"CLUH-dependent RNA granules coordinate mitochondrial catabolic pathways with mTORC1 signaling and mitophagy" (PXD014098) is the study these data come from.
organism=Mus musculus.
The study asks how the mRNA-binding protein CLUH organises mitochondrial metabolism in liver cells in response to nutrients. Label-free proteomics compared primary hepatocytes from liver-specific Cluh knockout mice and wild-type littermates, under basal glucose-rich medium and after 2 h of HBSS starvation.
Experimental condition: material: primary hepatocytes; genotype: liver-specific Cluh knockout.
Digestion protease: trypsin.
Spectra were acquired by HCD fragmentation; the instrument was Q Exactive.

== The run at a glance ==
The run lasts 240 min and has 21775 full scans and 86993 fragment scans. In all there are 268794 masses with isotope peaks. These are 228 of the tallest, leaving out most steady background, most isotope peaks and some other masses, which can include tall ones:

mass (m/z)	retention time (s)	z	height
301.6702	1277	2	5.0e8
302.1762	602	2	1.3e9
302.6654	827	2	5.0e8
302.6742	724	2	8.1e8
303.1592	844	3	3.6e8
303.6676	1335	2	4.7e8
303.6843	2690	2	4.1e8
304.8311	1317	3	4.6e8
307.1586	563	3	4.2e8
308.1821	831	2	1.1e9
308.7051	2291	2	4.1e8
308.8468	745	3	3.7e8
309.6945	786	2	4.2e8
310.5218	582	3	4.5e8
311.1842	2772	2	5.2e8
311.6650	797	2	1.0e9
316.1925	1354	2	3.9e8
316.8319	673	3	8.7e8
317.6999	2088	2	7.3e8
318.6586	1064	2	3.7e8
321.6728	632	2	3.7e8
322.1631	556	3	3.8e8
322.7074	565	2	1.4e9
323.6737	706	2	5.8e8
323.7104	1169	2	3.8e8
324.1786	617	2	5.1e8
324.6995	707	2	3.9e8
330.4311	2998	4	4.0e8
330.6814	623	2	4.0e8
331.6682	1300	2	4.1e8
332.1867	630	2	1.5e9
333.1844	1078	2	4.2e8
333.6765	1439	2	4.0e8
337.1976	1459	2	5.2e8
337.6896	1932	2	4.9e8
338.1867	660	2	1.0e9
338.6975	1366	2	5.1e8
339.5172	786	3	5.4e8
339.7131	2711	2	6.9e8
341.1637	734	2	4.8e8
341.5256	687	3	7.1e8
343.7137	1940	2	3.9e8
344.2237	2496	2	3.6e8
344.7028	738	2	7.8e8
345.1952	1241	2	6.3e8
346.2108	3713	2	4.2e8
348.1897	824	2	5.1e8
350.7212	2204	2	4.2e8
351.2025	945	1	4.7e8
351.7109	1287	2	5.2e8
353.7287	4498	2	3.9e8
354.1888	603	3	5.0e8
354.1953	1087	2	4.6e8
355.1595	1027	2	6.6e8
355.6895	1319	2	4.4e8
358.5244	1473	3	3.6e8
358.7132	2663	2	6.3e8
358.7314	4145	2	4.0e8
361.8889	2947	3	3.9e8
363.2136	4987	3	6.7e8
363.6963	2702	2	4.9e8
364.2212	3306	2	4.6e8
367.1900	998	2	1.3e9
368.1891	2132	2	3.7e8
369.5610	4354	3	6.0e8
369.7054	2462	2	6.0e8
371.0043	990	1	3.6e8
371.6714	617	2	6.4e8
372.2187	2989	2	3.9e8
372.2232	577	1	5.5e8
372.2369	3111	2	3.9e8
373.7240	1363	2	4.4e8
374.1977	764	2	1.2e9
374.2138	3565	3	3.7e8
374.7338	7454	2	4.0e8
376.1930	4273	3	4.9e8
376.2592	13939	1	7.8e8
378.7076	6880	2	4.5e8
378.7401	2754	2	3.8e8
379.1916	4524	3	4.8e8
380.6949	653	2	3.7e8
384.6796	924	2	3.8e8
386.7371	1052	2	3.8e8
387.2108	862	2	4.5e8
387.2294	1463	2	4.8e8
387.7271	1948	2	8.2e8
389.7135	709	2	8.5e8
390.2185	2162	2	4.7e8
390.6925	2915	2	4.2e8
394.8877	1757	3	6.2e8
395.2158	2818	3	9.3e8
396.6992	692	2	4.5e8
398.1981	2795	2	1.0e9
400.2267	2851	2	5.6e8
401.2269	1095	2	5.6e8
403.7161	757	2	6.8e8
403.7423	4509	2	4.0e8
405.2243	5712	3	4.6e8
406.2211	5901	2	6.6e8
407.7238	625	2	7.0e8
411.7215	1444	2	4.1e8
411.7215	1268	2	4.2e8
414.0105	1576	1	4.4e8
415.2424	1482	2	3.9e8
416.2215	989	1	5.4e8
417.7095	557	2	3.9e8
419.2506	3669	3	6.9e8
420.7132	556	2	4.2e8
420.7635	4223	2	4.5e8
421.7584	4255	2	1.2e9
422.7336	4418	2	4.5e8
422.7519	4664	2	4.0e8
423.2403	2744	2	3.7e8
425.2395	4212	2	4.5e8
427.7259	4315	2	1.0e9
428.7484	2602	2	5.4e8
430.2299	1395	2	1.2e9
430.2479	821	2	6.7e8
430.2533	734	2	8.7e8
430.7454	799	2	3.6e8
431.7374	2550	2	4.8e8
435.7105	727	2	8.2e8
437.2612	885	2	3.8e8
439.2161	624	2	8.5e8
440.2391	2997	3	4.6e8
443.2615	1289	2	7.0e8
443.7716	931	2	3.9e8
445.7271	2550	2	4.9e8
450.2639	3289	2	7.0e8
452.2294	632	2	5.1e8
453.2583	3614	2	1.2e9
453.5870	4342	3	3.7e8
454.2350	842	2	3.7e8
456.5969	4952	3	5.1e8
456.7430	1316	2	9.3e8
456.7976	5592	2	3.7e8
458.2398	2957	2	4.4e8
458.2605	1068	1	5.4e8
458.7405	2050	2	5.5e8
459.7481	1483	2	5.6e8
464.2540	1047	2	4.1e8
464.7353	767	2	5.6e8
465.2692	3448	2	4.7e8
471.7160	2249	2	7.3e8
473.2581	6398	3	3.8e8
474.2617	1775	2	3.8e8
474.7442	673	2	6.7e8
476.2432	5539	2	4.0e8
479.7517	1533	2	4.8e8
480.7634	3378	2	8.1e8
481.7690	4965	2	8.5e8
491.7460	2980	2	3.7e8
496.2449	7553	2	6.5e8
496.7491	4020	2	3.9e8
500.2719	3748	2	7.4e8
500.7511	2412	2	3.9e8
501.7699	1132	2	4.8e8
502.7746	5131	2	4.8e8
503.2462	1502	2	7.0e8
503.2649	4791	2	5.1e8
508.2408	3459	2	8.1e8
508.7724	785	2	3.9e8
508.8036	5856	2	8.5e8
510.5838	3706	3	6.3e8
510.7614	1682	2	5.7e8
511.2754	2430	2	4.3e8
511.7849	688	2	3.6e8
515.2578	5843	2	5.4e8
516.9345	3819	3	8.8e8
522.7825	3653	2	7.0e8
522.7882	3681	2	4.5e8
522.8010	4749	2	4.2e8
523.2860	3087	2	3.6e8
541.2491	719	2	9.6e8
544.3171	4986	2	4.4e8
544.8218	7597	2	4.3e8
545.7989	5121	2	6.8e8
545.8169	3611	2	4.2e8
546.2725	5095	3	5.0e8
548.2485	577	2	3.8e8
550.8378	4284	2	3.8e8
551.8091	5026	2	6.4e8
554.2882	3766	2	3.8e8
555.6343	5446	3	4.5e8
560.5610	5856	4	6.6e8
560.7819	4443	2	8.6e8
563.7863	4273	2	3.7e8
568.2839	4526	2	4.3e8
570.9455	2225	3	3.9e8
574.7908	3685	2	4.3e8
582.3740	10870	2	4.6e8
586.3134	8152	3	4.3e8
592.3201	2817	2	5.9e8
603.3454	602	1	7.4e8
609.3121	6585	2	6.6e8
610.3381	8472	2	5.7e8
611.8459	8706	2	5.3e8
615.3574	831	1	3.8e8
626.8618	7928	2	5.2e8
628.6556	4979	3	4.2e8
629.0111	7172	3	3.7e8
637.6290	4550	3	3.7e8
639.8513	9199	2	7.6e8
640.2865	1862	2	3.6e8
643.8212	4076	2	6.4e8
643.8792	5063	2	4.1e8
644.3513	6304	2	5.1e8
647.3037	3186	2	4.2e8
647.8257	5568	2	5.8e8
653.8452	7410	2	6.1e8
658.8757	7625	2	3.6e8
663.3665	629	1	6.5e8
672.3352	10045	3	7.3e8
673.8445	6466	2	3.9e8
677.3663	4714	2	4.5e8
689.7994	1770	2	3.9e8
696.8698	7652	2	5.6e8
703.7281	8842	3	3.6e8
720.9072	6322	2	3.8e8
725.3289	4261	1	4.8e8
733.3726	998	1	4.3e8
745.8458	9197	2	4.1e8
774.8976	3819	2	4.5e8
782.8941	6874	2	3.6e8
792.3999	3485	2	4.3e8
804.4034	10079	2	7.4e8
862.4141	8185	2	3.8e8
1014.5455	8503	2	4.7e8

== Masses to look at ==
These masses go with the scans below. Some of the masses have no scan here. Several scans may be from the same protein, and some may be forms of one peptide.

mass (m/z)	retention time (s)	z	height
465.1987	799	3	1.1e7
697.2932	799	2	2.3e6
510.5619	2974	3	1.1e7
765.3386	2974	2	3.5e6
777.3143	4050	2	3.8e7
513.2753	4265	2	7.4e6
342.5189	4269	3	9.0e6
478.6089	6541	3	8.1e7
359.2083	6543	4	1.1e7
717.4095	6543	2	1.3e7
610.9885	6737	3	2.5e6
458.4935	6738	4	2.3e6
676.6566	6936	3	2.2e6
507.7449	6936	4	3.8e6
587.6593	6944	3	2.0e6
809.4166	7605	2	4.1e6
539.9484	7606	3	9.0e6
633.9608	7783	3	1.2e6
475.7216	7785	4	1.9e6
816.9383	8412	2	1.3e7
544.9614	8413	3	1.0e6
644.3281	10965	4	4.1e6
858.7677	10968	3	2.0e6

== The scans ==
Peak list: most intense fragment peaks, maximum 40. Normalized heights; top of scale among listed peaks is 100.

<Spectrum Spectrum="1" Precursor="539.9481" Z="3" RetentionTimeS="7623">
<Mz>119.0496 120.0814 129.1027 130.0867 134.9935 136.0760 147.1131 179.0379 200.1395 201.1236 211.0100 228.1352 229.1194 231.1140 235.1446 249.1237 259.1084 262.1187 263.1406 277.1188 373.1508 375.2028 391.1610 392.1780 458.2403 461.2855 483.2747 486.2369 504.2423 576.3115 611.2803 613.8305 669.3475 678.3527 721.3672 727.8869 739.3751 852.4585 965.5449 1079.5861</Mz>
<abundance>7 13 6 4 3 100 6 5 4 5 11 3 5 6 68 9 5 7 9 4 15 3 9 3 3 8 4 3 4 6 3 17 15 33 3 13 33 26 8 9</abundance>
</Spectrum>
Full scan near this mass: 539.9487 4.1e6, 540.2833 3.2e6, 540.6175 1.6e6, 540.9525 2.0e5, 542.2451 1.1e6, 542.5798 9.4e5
Suggested sequence: YVEFNLLYDRGTK
Certainty: very strong, 99%
Other candidates: none
From: Oxygen-dependent coproporphyrinogen-III oxidase, mitochondrial (Cpox, P36552)
Peak identities: {"immonium Y": 136.08, "a_2": 235.14, "y_6": 739.38, "y_11^2+": 678.35, "y_7": 852.46, "y_10^2+": 613.83, "y_11-H2O^2+": 669.35, "EFN-H2O internal": 373.15, "y_12^2+": 727.89, "immonium F": 120.08, "b_2": 263.14, "EF-CO internal": 249.12, "y_9": 1079.59, "EFN internal": 391.16, "y_4": 461.29, "y_8": 965.54, "FN internal": 262.12, "y_5": 576.31, "y_1": 147.11, "y_1-H2O": 129.10, "VE internal": 229.12, "EF-H2O internal": 259.11, "VE-CO internal": 201.12, "EF internal": 277.12, "NL-CO internal": 200.14, "EFNL internal": 504.24, "y_8^2+": 483.27, "y_1-NH3": 130.09, "y_6-H2O": 721.37, "FNL internal": 375.20, "NL internal": 228.14, "b_3": 392.18}

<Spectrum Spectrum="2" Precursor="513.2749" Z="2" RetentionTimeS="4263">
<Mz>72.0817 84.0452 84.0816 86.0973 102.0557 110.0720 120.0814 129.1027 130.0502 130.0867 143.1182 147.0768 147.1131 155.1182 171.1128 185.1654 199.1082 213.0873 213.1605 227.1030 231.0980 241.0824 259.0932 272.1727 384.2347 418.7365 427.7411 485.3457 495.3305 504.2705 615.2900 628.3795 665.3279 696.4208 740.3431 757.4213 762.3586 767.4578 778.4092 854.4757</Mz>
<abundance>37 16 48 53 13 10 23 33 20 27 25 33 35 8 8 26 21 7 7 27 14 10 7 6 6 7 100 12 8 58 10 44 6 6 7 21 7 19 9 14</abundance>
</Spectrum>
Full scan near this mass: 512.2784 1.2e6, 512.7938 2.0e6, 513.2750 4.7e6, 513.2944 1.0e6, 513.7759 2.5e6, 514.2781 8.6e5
Suggested sequence: EEAFRFVK
Certainty: strong, 90%
Other candidates: none
From: Oxygen-dependent coproporphyrinogen-III oxidase, mitochondrial (Cpox, P36552)
Peak identities: {"precursor-H2O^2+": 504.27, "immonium K-NH3": 84.08, "immonium V": 72.08, "y_1": 147.11, "y_1-H2O": 129.10, "y_1-NH3": 130.09, "immonium F": 120.08, "y_6": 767.46, "immonium E-H2O": 84.05, "a_2": 231.10, "a_1": 102.06, "b_2-H2O": 241.08, "b_5-H2O": 615.29, "b_2": 259.09, "b_6-H2O": 762.36, "y_6^2+": 384.23, "y_5": 696.42}

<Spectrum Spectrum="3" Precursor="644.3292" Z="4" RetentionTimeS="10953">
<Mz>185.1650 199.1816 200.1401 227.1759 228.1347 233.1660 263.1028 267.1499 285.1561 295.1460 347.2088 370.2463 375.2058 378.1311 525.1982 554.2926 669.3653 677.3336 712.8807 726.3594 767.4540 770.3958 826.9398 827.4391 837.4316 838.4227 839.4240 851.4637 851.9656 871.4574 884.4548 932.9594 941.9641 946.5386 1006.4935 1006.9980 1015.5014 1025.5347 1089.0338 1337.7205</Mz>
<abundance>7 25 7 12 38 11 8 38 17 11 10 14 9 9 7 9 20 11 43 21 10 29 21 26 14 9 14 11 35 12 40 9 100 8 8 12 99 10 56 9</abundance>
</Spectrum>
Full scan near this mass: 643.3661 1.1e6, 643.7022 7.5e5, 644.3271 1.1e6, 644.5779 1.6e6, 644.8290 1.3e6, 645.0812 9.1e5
Suggested sequence: GIGGIFFDDLDSPSKEEAFRFVK
Certainty: very strong, 99%
Other candidates: none
From: Oxygen-dependent coproporphyrinogen-III oxidase, mitochondrial (Cpox, P36552)
Peak identities: {"y_16^2+": 941.96, "y_17^2+": 1015.50, "y_18^2+": 1089.03, "y_12^2+": 712.88, "y_15^2+": 884.45, "b_3": 228.13, "FF-CO internal": 267.15, "y_13^2+": 770.40, "y_14^2+ isotope": 827.44, "y_18^3+": 726.36, "y_14^2+": 826.94, "y_11^2+": 669.37, "b_4": 285.16, "y_17-H2O^2+ isotope": 1007.00, "y_17^3+": 677.33, "FF internal": 295.15, "y_6": 767.45, "y_8": 1025.53, "y_16-H2O^2+": 932.96, "GGIF internal": 375.21, "FDD internal": 378.13, "y_11": 1337.72, "FD internal": 263.10, "y_17-H2O^2+": 1006.49, "a_3": 200.14, "FFDD internal": 525.20}

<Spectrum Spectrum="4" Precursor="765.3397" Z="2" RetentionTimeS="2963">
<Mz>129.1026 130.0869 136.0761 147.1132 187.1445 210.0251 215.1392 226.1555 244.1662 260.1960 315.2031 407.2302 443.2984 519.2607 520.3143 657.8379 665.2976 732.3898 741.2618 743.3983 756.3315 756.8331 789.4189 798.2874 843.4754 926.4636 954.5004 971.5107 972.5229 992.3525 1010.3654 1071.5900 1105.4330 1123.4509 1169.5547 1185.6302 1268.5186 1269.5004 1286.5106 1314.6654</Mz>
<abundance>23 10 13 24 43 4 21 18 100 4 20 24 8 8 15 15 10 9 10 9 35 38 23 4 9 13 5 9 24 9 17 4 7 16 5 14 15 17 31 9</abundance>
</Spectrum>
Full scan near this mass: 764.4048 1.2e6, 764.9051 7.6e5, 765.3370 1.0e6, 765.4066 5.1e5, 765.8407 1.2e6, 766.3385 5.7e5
Suggested sequence: EAC[Carbamidomethyl]DQHGPDIYPK
Certainty: very strong, 99%
Other candidates: none
From: Oxygen-dependent coproporphyrinogen-III oxidase, mitochondrial (Cpox, P36552)
Peak identities: {"y_2": 244.17, "precursor-NH3^2+": 756.83, "precursor-H2O^2+": 756.33, "b_11": 1286.51, "y_3": 407.23, "y_1": 147.11, "y_1-H2O": 129.10, "y_7": 789.42, "y_2-H2O": 226.16, "b_9": 1010.37, "b_11-NH3": 1269.50, "b_10": 1123.45, "y_4": 520.31, "b_11-H2O": 1268.52, "y_8": 926.46, "immonium Y": 136.08, "y_1-NH3": 130.09, "y_11^2+": 665.30, "b_6": 741.26, "y_6": 732.39, "b_9-H2O": 992.35, "y_9-NH3^2+": 519.26, "b_10-H2O": 1105.43, "y_10": 1169.55, "b_7": 798.29}

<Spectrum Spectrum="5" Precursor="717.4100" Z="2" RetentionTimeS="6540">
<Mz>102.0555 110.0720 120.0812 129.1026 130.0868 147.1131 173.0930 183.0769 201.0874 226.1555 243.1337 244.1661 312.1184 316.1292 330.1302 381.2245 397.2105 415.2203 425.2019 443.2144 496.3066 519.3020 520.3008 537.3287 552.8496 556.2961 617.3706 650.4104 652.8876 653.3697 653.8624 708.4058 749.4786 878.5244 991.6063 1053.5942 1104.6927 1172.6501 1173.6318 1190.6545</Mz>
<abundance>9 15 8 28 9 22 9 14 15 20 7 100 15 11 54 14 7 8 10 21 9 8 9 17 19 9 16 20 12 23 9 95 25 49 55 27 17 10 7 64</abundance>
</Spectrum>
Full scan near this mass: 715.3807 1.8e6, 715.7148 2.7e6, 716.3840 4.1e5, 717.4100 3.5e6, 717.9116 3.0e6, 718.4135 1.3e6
Suggested sequence: EAEILEVLRHPK
Certainty: very strong, 99%
Other candidates: none
From: Oxygen-dependent coproporphyrinogen-III oxidase, mitochondrial (Cpox, P36552)
Peak identities: {"y_2": 244.17, "precursor-H2O^2+": 708.41, "b_10": 1190.65, "y_8": 991.61, "b_3": 330.13, "y_7": 878.52, "y_1-H2O": 129.10, "b_9": 1053.59, "y_6": 749.48, "y_1": 147.11, "b_4": 443.21, "y_2-H2O": 226.16, "y_5": 650.41, "y_9^2+": 552.85, "y_4": 537.33, "y_9": 1104.69, "y_10^2+": 617.37, "immonium H": 110.07, "b_3-H2O": 312.12, "b_2": 201.09, "y_3": 381.22, "b_2-H2O": 183.08, "y_11^2+": 652.89, "b_10-H2O": 1172.65, "b_4-H2O": 425.20, "y_8^2+": 496.31, "b_5": 556.30, "y_4-NH3": 520.30, "a_1": 102.06, "a_2": 173.09, "y_1-NH3": 130.09, "a_4": 415.22, "EI internal": 243.13, "b_10-NH3": 1173.63}

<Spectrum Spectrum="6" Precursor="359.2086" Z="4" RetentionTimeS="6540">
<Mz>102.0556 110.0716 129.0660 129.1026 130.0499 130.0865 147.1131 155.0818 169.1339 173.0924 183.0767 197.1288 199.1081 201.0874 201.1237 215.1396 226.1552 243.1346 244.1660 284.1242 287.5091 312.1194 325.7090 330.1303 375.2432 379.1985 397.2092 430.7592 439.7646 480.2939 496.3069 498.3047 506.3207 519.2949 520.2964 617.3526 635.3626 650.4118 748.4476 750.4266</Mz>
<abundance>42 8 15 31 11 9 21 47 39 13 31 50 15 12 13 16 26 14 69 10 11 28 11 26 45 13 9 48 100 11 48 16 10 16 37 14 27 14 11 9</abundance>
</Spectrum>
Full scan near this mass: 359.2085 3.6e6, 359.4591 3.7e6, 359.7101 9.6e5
The same neutral mass as scan 5, in a different charge state and at about the same time. The peaks in common include scan 5's b_2, b_3, y_1, y_2, y_5 and y_8^2+.
Suggested sequence: EAEILEVLRHPK
Certainty: very strong, 99%
Other candidates: none
From: Oxygen-dependent coproporphyrinogen-III oxidase, mitochondrial (Cpox, P36552)
Peak identities: {"y_7^2+": 439.76, "y_2": 244.17, "y_8^2+": 496.31, "y_7-H2O^2+": 430.76, "y_6^2+": 375.24, "a_1": 102.06, "y_4-NH3": 520.30, "b_2-H2O": 183.08, "y_1-H2O": 129.10, "b_3-H2O": 312.12, "b_3": 330.13, "y_2-H2O": 226.16, "y_1": 147.11, "EVLR internal": 498.30, "EI-CO internal": 215.14, "y_5": 650.41, "EI internal": 243.13, "a_2": 173.09, "b_2": 201.09, "y_5^2+": 325.71, "VLRH internal": 506.32, "y_1-NH3": 130.09, "immonium H": 110.07}

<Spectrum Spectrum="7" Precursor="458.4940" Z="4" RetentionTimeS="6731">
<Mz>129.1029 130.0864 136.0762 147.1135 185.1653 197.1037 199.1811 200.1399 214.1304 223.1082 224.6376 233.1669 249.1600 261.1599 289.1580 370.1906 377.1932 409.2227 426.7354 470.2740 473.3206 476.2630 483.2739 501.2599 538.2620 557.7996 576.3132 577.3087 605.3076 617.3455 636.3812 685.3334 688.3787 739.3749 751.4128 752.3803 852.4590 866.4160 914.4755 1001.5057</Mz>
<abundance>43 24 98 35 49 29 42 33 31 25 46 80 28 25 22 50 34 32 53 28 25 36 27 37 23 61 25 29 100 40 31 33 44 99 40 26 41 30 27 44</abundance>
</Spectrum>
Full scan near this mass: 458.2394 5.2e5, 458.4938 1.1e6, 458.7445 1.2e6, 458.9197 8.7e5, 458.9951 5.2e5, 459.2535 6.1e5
Against scan 1, the neutral mass is about 213.12 Da heavier. Shared peaks include scan 1's y_1, y_5, y_6, y_7 and y_8^2+. Shifted by that mass: that scan's b_2 to 476.26 (b_4 here), b_3 to 605.31 (b_5 here).
Suggested sequence: GRYVEFNLLYDRGTK
Certainty: very strong, 99%
Other candidates: none
From: Oxygen-dependent coproporphyrinogen-III oxidase, mitochondrial (Cpox, P36552)
Peak identities: {"b_5": 605.31, "y_6": 739.37, "immonium Y": 136.08, "y_7^2+": 426.74, "y_6^2+": 370.19, "y_1-H2O": 129.10, "y_7": 852.46, "b_4": 476.26, "y_1": 147.11, "b_3": 377.19, "b_2": 214.13, "b_7": 866.42, "a_5": 577.31, "b_2-NH3": 197.10, "y_8^2+": 483.27, "b_6": 752.38, "y_5": 576.31, "y_1-NH3": 130.09}
Probable second peptide in the scan: RIAEFAFEYAR, charge 3, m/z 458.24; its peaks: y_3 409.22, b_4 470.27, y_4 538.26, b_5 617.35, y_5 685.33, b_6 688.38

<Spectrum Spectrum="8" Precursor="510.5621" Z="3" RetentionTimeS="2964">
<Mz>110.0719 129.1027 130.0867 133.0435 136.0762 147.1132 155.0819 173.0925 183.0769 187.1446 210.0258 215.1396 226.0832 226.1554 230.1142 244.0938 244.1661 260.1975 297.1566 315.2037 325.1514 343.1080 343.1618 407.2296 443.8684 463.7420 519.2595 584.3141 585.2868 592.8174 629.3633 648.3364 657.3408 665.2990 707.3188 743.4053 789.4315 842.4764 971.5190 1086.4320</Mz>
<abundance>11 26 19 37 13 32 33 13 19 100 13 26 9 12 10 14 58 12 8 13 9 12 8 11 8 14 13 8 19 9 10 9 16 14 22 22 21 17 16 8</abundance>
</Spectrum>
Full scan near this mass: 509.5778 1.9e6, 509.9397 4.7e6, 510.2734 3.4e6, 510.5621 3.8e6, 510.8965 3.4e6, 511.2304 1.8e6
Same neutral mass as scan 4, in a different charge state and at about the same time. Recurring here: scan 4's y_1, y_2, y_3 and y_11^2+.
Suggested sequence: EAC[Carbamidomethyl]DQHGPDIYPK
Certainty: very strong, 99%
Other candidates: none
From: Oxygen-dependent coproporphyrinogen-III oxidase, mitochondrial (Cpox, P36552)
Peak identities: {"y_2": 244.17, "immonium C(cam)": 133.04, "y_1": 147.11, "y_1-H2O": 129.10, "y_10^2+": 585.29, "y_1-NH3": 130.09, "b_2-H2O": 183.08, "y_8^2+": 463.74, "y_11^2+": 665.30, "y_9-NH3^2+": 519.26, "immonium Y": 136.08, "a_2": 173.09, "y_2-H2O": 226.16, "b_3-H2O": 343.11, "y_3": 407.23, "immonium H": 110.07, "y_11^3+": 443.87}
Probable second peptide in the scan: TLENVEVNGEKPAK, charge 3, m/z 509.94; its peaks: b_2 215.14, y_3 315.20, y_6 629.36, y_7 743.41, y_8 842.48, y_9 971.52

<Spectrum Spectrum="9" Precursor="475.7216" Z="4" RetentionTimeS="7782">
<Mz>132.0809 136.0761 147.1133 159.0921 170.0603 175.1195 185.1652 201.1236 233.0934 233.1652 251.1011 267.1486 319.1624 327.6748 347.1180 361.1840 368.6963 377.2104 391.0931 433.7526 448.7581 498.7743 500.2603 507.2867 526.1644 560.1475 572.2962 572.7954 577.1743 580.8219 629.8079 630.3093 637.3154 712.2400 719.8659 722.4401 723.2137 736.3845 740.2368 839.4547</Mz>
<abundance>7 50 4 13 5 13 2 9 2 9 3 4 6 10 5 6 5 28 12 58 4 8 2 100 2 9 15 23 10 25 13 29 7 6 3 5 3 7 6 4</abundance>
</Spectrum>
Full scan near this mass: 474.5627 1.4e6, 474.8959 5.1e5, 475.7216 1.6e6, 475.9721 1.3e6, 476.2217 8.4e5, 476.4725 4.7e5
Suggested sequence: WC[Carbamidomethyl]DDYFFIVHRGER
Certainty: very strong, 99%
Other candidates: none
From: Oxygen-dependent coproporphyrinogen-III oxidase, mitochondrial (Cpox, P36552)
Peak identities: {"y_8^2+": 507.29, "y_7^2+": 433.75, "immonium Y": 136.08, "y_6^2+": 377.21, "y_9^2+": 580.82, "y_1": 175.12, "immonium W": 159.09, "C[Carbamidomethyl]DD internal": 391.09, "y_5^2+": 327.67, "b_4": 577.17, "y_8-NH3^2+": 498.77, "y_5-NH3": 637.32, "y_6-NH3": 736.38, "b_5": 740.24, "a_5": 712.24, "y_5-NH3^2+": 319.16, "y_3": 361.18, "y_6-NH3^2+": 368.70, "b_2": 347.12, "y_11^2+": 719.87, "y_4-NH3": 500.26}

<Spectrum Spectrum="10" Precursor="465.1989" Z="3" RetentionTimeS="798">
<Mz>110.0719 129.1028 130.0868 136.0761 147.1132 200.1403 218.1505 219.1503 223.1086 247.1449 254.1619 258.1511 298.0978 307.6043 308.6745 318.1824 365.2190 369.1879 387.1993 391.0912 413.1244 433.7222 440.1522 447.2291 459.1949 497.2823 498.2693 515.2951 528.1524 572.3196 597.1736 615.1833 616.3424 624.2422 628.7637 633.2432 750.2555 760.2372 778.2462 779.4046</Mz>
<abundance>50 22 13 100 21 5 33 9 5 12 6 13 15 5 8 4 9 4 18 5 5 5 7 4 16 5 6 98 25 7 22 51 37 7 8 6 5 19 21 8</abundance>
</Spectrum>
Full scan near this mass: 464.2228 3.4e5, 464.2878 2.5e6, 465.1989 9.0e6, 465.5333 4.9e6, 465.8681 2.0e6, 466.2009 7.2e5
Suggested sequence: HC[Carbamidomethyl]DDSYTPRDK
Certainty: very strong, 99%
Other candidates: none
From: Oxygen-dependent coproporphyrinogen-III oxidase, mitochondrial (Cpox, P36552)
Peak identities: {"immonium Y": 136.08, "y_4": 515.30, "b_5": 615.18, "immonium H": 110.07, "y_5": 616.34, "b_4": 528.15, "b_5-H2O": 597.17, "y_1-H2O": 129.10, "y_1": 147.11, "b_6": 778.25, "b_6-H2O": 760.24, "precursor-H2O^3+": 459.19, "b_2": 298.10, "y_4^2+": 258.15, "y_1-NH3": 130.09, "y_10^2+": 628.76, "y_5^2+": 308.67, "y_6": 779.40, "b_7^2+": 440.15, "b_10^2+": 624.24, "PR internal": 254.16, "y_4-NH3": 498.27, "a_6": 750.26, "y_4-H2O": 497.28, "y_7^2+": 433.72, "b_3": 413.12, "C[Carbamidomethyl]DD internal": 391.09, "PRD internal": 369.19}

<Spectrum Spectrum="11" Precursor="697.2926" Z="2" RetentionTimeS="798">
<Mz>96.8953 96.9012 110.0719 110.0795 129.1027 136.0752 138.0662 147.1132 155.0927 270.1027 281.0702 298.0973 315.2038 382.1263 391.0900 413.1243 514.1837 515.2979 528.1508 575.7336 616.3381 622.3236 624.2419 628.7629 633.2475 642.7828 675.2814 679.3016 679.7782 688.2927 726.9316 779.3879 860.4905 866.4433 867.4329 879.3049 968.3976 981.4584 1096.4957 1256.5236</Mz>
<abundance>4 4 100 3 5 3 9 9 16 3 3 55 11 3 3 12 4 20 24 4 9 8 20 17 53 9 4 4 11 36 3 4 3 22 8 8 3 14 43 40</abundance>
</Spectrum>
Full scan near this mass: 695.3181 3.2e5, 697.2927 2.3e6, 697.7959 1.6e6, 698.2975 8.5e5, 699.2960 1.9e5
The same neutral mass as scan 10, at another charge and at about the same time. The peaks in common include scan 10's b_2, b_3, b_4, b_10^2+, y_1, y_4, y_5 and y_10^2+.
Suggested sequence: HC[Carbamidomethyl]DDSYTPRDK
Certainty: very strong, 99%
Other candidates: none
From: Oxygen-dependent coproporphyrinogen-III oxidase, mitochondrial (Cpox, P36552)
Peak identities: {"immonium H": 110.07, "b_2": 298.10, "y_9": 1096.50, "y_10": 1256.52, "precursor-H2O^2+": 688.29, "b_4": 528.15, "y_7": 866.44, "y_4": 515.30, "b_10^2+": 624.24, "y_10^2+": 628.76, "y_8": 981.46, "b_3": 413.12, "y_5": 616.34, "y_1": 147.11, "b_7": 879.30, "y_1-H2O": 129.10, "a_2": 270.10, "immonium Y": 136.08, "C[Carbamidomethyl]DD internal": 391.09}

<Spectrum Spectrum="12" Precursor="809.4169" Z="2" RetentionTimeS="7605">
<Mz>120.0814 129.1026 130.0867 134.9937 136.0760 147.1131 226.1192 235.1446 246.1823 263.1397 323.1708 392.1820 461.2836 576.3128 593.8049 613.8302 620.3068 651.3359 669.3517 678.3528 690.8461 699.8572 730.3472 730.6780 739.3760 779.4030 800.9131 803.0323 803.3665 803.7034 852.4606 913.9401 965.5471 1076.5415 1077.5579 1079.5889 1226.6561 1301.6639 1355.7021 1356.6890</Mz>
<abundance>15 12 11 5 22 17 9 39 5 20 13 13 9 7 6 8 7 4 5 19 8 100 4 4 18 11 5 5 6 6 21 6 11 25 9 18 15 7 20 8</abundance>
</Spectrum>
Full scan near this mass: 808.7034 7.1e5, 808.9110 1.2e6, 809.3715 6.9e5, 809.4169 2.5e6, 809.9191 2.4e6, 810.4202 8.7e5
Same neutral mass as scan 1, at another charge and at about the same time. Shared peaks include scan 1's y_4, y_5, y_6, y_7, y_8, y_9, y_10^2+ and y_11^2+.
Suggested sequence: YVEFNLLYDRGTK
Certainty: very strong, 99%
Other candidates: none
From: Oxygen-dependent coproporphyrinogen-III oxidase, mitochondrial (Cpox, P36552)
Peak identities: {"a_2": 235.14, "immonium Y": 136.08, "y_7": 852.46, "b_2": 263.14, "y_11": 1355.70, "y_11^2+": 678.35, "y_6": 739.38, "y_9": 1079.59, "y_1": 147.11, "y_10": 1226.66, "immonium F": 120.08, "b_3": 392.18, "y_1-H2O": 129.10, "y_1-NH3": 130.09, "y_8": 965.55, "y_4": 461.28, "y_10^2+": 613.83, "y_5": 576.31, "y_11-H2O^2+": 669.35, "precursor-NH3^2+": 800.91}

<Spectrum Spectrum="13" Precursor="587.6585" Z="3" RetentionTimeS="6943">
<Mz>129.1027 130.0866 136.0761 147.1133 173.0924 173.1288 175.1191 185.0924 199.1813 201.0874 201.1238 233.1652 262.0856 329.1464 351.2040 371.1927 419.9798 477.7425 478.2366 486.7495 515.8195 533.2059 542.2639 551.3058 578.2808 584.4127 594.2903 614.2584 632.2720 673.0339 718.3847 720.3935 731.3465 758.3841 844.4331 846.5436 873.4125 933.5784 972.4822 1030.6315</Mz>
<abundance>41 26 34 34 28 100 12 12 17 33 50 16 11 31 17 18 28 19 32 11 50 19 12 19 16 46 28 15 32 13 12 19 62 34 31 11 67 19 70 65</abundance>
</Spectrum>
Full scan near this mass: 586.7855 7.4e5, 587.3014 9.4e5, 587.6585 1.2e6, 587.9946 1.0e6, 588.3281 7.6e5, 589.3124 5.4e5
Suggested sequence: TC[Carbamidomethyl]AEAVVPSYVPIVKK
Certainty: very strong, 99%
Other candidates: none
From: Oxygen-dependent coproporphyrinogen-III oxidase, mitochondrial (Cpox, P36552)
Peak identities: {"y_9": 1030.63, "b_7": 731.35, "y_9^2+": 515.82, "y_5": 584.41, "y_1-H2O": 129.10, "immonium Y": 136.08, "y_1": 147.11, "b_6": 632.27, "y_1-NH3": 130.09, "y_8": 933.58, "b_5": 533.21, "AEAV internal": 371.19, "b_6-H2O": 614.26, "b_2": 262.09, "y_7": 846.54}

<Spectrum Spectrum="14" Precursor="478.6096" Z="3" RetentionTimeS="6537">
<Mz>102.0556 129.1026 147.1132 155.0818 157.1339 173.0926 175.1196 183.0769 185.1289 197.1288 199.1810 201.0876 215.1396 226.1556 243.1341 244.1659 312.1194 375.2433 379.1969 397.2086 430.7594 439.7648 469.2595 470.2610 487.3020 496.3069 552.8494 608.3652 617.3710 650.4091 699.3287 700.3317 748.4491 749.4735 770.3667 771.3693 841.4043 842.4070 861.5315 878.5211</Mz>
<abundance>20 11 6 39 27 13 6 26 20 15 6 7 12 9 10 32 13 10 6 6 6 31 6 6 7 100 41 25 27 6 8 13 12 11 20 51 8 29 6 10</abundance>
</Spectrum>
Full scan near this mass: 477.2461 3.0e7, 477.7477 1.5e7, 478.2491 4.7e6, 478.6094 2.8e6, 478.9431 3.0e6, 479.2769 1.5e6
Same neutral mass as scan 5, in a different charge state and at about the same time. The peaks in common include that scan's y_1, y_2, y_5, y_6, y_7, y_8^2+, y_9^2+ and y_10^2+.
Suggested sequence: EAEILEVLRHPK
Certainty: very strong, 99%
Other candidates: none
From: Oxygen-dependent coproporphyrinogen-III oxidase, mitochondrial (Cpox, P36552)
Peak identities: {"y_8^2+": 496.31, "y_9^2+": 552.85, "y_2": 244.17, "y_7^2+": 439.76, "y_10^2+": 617.37, "b_2-H2O": 183.08, "y_10-H2O^2+": 608.37, "a_1": 102.06, "b_3-H2O": 312.12, "a_2": 173.09, "EI-CO internal": 215.14, "y_6": 749.47, "y_1-H2O": 129.10, "EI internal": 243.13, "y_6^2+": 375.24, "y_7": 878.52, "y_2-H2O": 226.16, "b_2": 201.09, "y_8-H2O^2+": 487.30, "y_7-H2O^2+": 430.76, "y_1": 147.11, "y_5": 650.41}

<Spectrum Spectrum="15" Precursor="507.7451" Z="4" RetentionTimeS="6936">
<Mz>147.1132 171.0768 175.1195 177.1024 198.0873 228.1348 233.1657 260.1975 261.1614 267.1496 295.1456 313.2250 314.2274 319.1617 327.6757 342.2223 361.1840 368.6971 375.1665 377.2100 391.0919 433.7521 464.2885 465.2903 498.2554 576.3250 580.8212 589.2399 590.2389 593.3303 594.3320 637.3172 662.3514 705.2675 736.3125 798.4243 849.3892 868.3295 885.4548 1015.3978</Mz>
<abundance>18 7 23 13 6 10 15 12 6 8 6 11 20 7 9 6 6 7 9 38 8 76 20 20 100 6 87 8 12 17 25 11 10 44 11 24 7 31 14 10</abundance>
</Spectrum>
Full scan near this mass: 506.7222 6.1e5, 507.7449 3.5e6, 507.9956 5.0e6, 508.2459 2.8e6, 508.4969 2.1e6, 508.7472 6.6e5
Against scan 9, this peptide measures about 128.09 Da heavier. Recurring here: that scan's y_1, y_3, y_5^2+, y_6^2+, y_7^2+ and y_9^2+. Moved by the same mass: that scan's b_4 to 705.27 (b_5 here), b_5 to 868.33 (b_6 here).
Suggested sequence: KWC[Carbamidomethyl]DDYFFIVHRGER
Certainty: very strong, 99%
Other candidates: none
From: Oxygen-dependent coproporphyrinogen-III oxidase, mitochondrial (Cpox, P36552)
Peak identities: {"y_9^2+": 580.82, "y_7^2+": 433.75, "b_5": 705.27, "y_6^2+": 377.21, "b_6": 868.33, "y_1": 175.12, "FI-CO internal": 233.17, "b_4": 590.24, "y_5-NH3": 637.32, "y_10^2+": 662.35, "b_7": 1015.40, "y_5^2+": 327.68, "FF-CO internal": 267.15, "C[Carbamidomethyl]DD internal": 391.09, "y_6-NH3^2+": 368.70, "y_5-NH3^2+": 319.16, "y_3": 361.18, "FF internal": 295.15, "FI internal": 261.16}

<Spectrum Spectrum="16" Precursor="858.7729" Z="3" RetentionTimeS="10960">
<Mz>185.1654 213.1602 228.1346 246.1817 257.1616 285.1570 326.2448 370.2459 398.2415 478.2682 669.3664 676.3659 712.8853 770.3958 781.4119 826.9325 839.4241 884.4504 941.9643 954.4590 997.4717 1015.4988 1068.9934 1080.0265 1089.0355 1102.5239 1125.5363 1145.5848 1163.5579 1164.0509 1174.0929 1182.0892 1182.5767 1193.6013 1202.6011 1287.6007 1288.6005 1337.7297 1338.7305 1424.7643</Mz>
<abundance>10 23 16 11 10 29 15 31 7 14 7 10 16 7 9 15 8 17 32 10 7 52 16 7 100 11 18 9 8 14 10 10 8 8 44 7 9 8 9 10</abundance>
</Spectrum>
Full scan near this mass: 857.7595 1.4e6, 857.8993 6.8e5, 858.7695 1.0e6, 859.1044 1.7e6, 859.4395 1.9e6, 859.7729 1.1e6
The same neutral mass as scan 3, at another charge and at about the same time. The peaks in common include scan 3's y_11^2+, y_12^2+, y_13^2+, y_14^2+, y_15^2+, y_16^2+, y_17^2+ and y_18^2+.
Suggested sequence: GIGGIFFDDLDSPSKEEAFRFVK
Certainty: strong, 90%
Other candidates: none
From: Oxygen-dependent coproporphyrinogen-III oxidase, mitochondrial (Cpox, P36552)
Peak identities: {"y_18^2+": 1089.04, "y_17^2+": 1015.50, "y_21^2+": 1202.60, "y_16^2+": 941.96, "a_5": 370.25, "b_4": 285.16, "y_15^2+": 884.45, "b_3": 228.13, "y_12^2+": 712.89, "y_14^2+": 826.93, "y_2": 246.18, "y_20^2+": 1174.09, "y_12": 1424.76, "a_4": 257.16, "y_19^2+": 1145.58, "y_11 isotope": 1338.73, "y_11": 1337.73, "y_21-H2O^2+": 1193.60, "y_13^2+": 770.40, "b_5": 398.24, "y_11^2+": 669.37, "y_18-H2O^2+": 1080.03}

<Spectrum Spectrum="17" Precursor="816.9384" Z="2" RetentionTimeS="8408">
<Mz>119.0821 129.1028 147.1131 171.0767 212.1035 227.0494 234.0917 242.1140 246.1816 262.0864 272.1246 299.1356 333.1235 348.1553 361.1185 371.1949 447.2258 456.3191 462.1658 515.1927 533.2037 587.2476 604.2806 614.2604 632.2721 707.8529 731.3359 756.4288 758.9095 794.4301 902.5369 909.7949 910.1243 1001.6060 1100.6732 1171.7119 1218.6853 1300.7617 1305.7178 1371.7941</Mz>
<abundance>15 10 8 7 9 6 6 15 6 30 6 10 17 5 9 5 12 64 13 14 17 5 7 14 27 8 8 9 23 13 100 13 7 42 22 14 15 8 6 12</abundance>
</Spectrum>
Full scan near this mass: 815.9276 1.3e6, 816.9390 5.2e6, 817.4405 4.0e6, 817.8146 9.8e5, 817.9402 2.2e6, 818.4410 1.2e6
Against scan 13, the neutral mass is about 128.09 Da lighter. The peaks in common include scan 13's b_2, b_5, b_6, b_7 and y_1. Moved by the same mass: that scan's y_5 to 456.32 (y_4 here), y_9 to 902.54 (y_8 here).
Suggested sequence: TC[Carbamidomethyl]AEAVVPSYVPIVK
Certainty: very strong, 99%
Other candidates: none
From: Oxygen-dependent coproporphyrinogen-III oxidase, mitochondrial (Cpox, P36552)
Peak identities: {"y_8": 902.54, "y_4": 456.32, "y_9": 1001.61, "b_2": 262.09, "b_6": 632.27, "y_10": 1100.67, "b_3": 333.12, "b_5": 533.20, "y_11": 1171.71, "b_5-H2O": 515.19, "b_6-H2O": 614.26, "b_4": 462.17, "y_13": 1371.79, "VPSY internal": 447.23, "y_1-H2O": 129.10, "C[Carbamidomethyl]AE internal": 361.12, "b_7": 731.34, "y_12": 1300.76, "y_1": 147.11, "a_6": 604.28, "a_2": 234.09, "AEA internal": 272.12, "y_2": 246.18, "AEAV internal": 371.19, "PSY internal": 348.16}

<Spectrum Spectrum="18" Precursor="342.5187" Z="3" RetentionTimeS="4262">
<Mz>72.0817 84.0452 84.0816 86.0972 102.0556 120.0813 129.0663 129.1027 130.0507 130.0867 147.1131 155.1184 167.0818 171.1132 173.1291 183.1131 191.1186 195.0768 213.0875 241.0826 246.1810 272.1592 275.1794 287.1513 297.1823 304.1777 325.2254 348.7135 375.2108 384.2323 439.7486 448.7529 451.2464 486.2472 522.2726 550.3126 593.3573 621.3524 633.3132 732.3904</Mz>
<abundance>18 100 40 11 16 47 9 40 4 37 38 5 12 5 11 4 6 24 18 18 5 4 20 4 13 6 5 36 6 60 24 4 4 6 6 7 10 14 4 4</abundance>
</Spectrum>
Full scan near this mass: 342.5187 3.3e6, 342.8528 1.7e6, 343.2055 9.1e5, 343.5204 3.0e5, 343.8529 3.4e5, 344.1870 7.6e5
Suggested sequence: EEAFRFVK
Certainty: very strong, 99%
Other candidates: none
From: Oxygen-dependent coproporphyrinogen-III oxidase, mitochondrial (Cpox, P36552)
Peak identities: {"immonium E-H2O": 84.05, "y_6^2+": 384.23, "immonium F": 120.08, "immonium K-NH3": 84.08, "y_1-H2O": 129.10, "y_1": 147.11, "y_1-NH3": 130.09, "y_5^2+": 348.71, "y_7-H2O^2+": 439.75, "y_4^2+": 275.18, "immonium V": 72.08, "b_2-H2O": 241.08, "a_1": 102.06, "FRFV internal": 550.31, "FR internal": 304.18, "y_2": 246.18, "FRF internal": 451.25, "y_7^2+": 448.75}

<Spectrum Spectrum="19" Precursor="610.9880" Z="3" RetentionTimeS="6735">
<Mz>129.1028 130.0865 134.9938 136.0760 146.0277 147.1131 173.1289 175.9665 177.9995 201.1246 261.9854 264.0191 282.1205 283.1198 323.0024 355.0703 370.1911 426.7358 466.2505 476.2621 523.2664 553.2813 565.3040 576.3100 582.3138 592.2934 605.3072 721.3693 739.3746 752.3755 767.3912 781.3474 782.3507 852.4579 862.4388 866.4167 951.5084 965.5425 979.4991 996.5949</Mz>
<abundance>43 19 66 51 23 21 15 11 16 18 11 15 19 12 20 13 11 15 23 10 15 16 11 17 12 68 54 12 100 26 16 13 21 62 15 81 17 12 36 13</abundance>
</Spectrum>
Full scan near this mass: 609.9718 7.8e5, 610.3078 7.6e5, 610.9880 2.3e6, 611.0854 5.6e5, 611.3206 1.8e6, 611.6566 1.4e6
Same neutral mass as scan 7, at another charge and at about the same time. Shared peaks include that scan's b_6, b_7, y_1, y_5, y_6, y_6^2+, y_7 and y_7^2+.
Suggested sequence: GRYVEFNLLYDRGTK
Certainty: very strong, 99%
Other candidates: none
From: Oxygen-dependent coproporphyrinogen-III oxidase, mitochondrial (Cpox, P36552)
Peak identities: {"y_6": 739.37, "b_7": 866.42, "y_7": 852.46, "b_5": 605.31, "immonium Y": 136.08, "y_1-H2O": 129.10, "b_8": 979.50, "b_6": 752.38, "y_1": 147.11, "y_1-NH3": 130.09, "a_8": 951.51, "y_5": 576.31, "y_7^2+": 426.74, "y_6-H2O": 721.37, "y_8": 965.54, "y_6^2+": 370.19, "b_4": 476.26}

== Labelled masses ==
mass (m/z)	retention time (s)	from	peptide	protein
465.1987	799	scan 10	HC[Carbamidomethyl]DDSYTPRDK	Cpox
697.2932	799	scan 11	HC[Carbamidomethyl]DDSYTPRDK	Cpox
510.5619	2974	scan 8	EAC[Carbamidomethyl]DQHGPDIYPK	Cpox
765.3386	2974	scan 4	EAC[Carbamidomethyl]DQHGPDIYPK	Cpox
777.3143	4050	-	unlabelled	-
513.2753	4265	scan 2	EEAFRFVK	Cpox
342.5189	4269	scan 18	EEAFRFVK	Cpox
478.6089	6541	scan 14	EAEILEVLRHPK	Cpox
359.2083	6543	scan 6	EAEILEVLRHPK	Cpox
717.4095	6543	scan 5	EAEILEVLRHPK	Cpox
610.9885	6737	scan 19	GRYVEFNLLYDRGTK	Cpox
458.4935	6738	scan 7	GRYVEFNLLYDRGTK	Cpox
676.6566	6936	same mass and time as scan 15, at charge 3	KWC[Carbamidomethyl]DDYFFIVHRGER	Cpox
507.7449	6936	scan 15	KWC[Carbamidomethyl]DDYFFIVHRGER	Cpox
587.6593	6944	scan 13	TC[Carbamidomethyl]AEAVVPSYVPIVKK	Cpox
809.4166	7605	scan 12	YVEFNLLYDRGTK	Cpox
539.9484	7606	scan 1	YVEFNLLYDRGTK	Cpox
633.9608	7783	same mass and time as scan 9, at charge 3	WC[Carbamidomethyl]DDYFFIVHRGER	Cpox
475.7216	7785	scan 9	WC[Carbamidomethyl]DDYFFIVHRGER	Cpox
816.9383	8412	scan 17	TC[Carbamidomethyl]AEAVVPSYVPIVK	Cpox
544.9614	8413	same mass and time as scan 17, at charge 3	TC[Carbamidomethyl]AEAVVPSYVPIVK	Cpox
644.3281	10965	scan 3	GIGGIFFDDLDSPSKEEAFRFVK	Cpox
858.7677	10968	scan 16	GIGGIFFDDLDSPSKEEAFRFVK	Cpox

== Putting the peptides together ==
- Scans 1, 2, 3, 4, 5, 6, 7, 8, 9, 10, 11, 12, 13, 14, 15, 16, 17, 18 and 19: 11 peptides of Oxygen-dependent coproporphyrinogen-III oxidase, mitochondrial (Cpox, P36552). These scans cover residues 291-303, 306-320, 322-371, 379-393 and 428-439 of its 443 residues.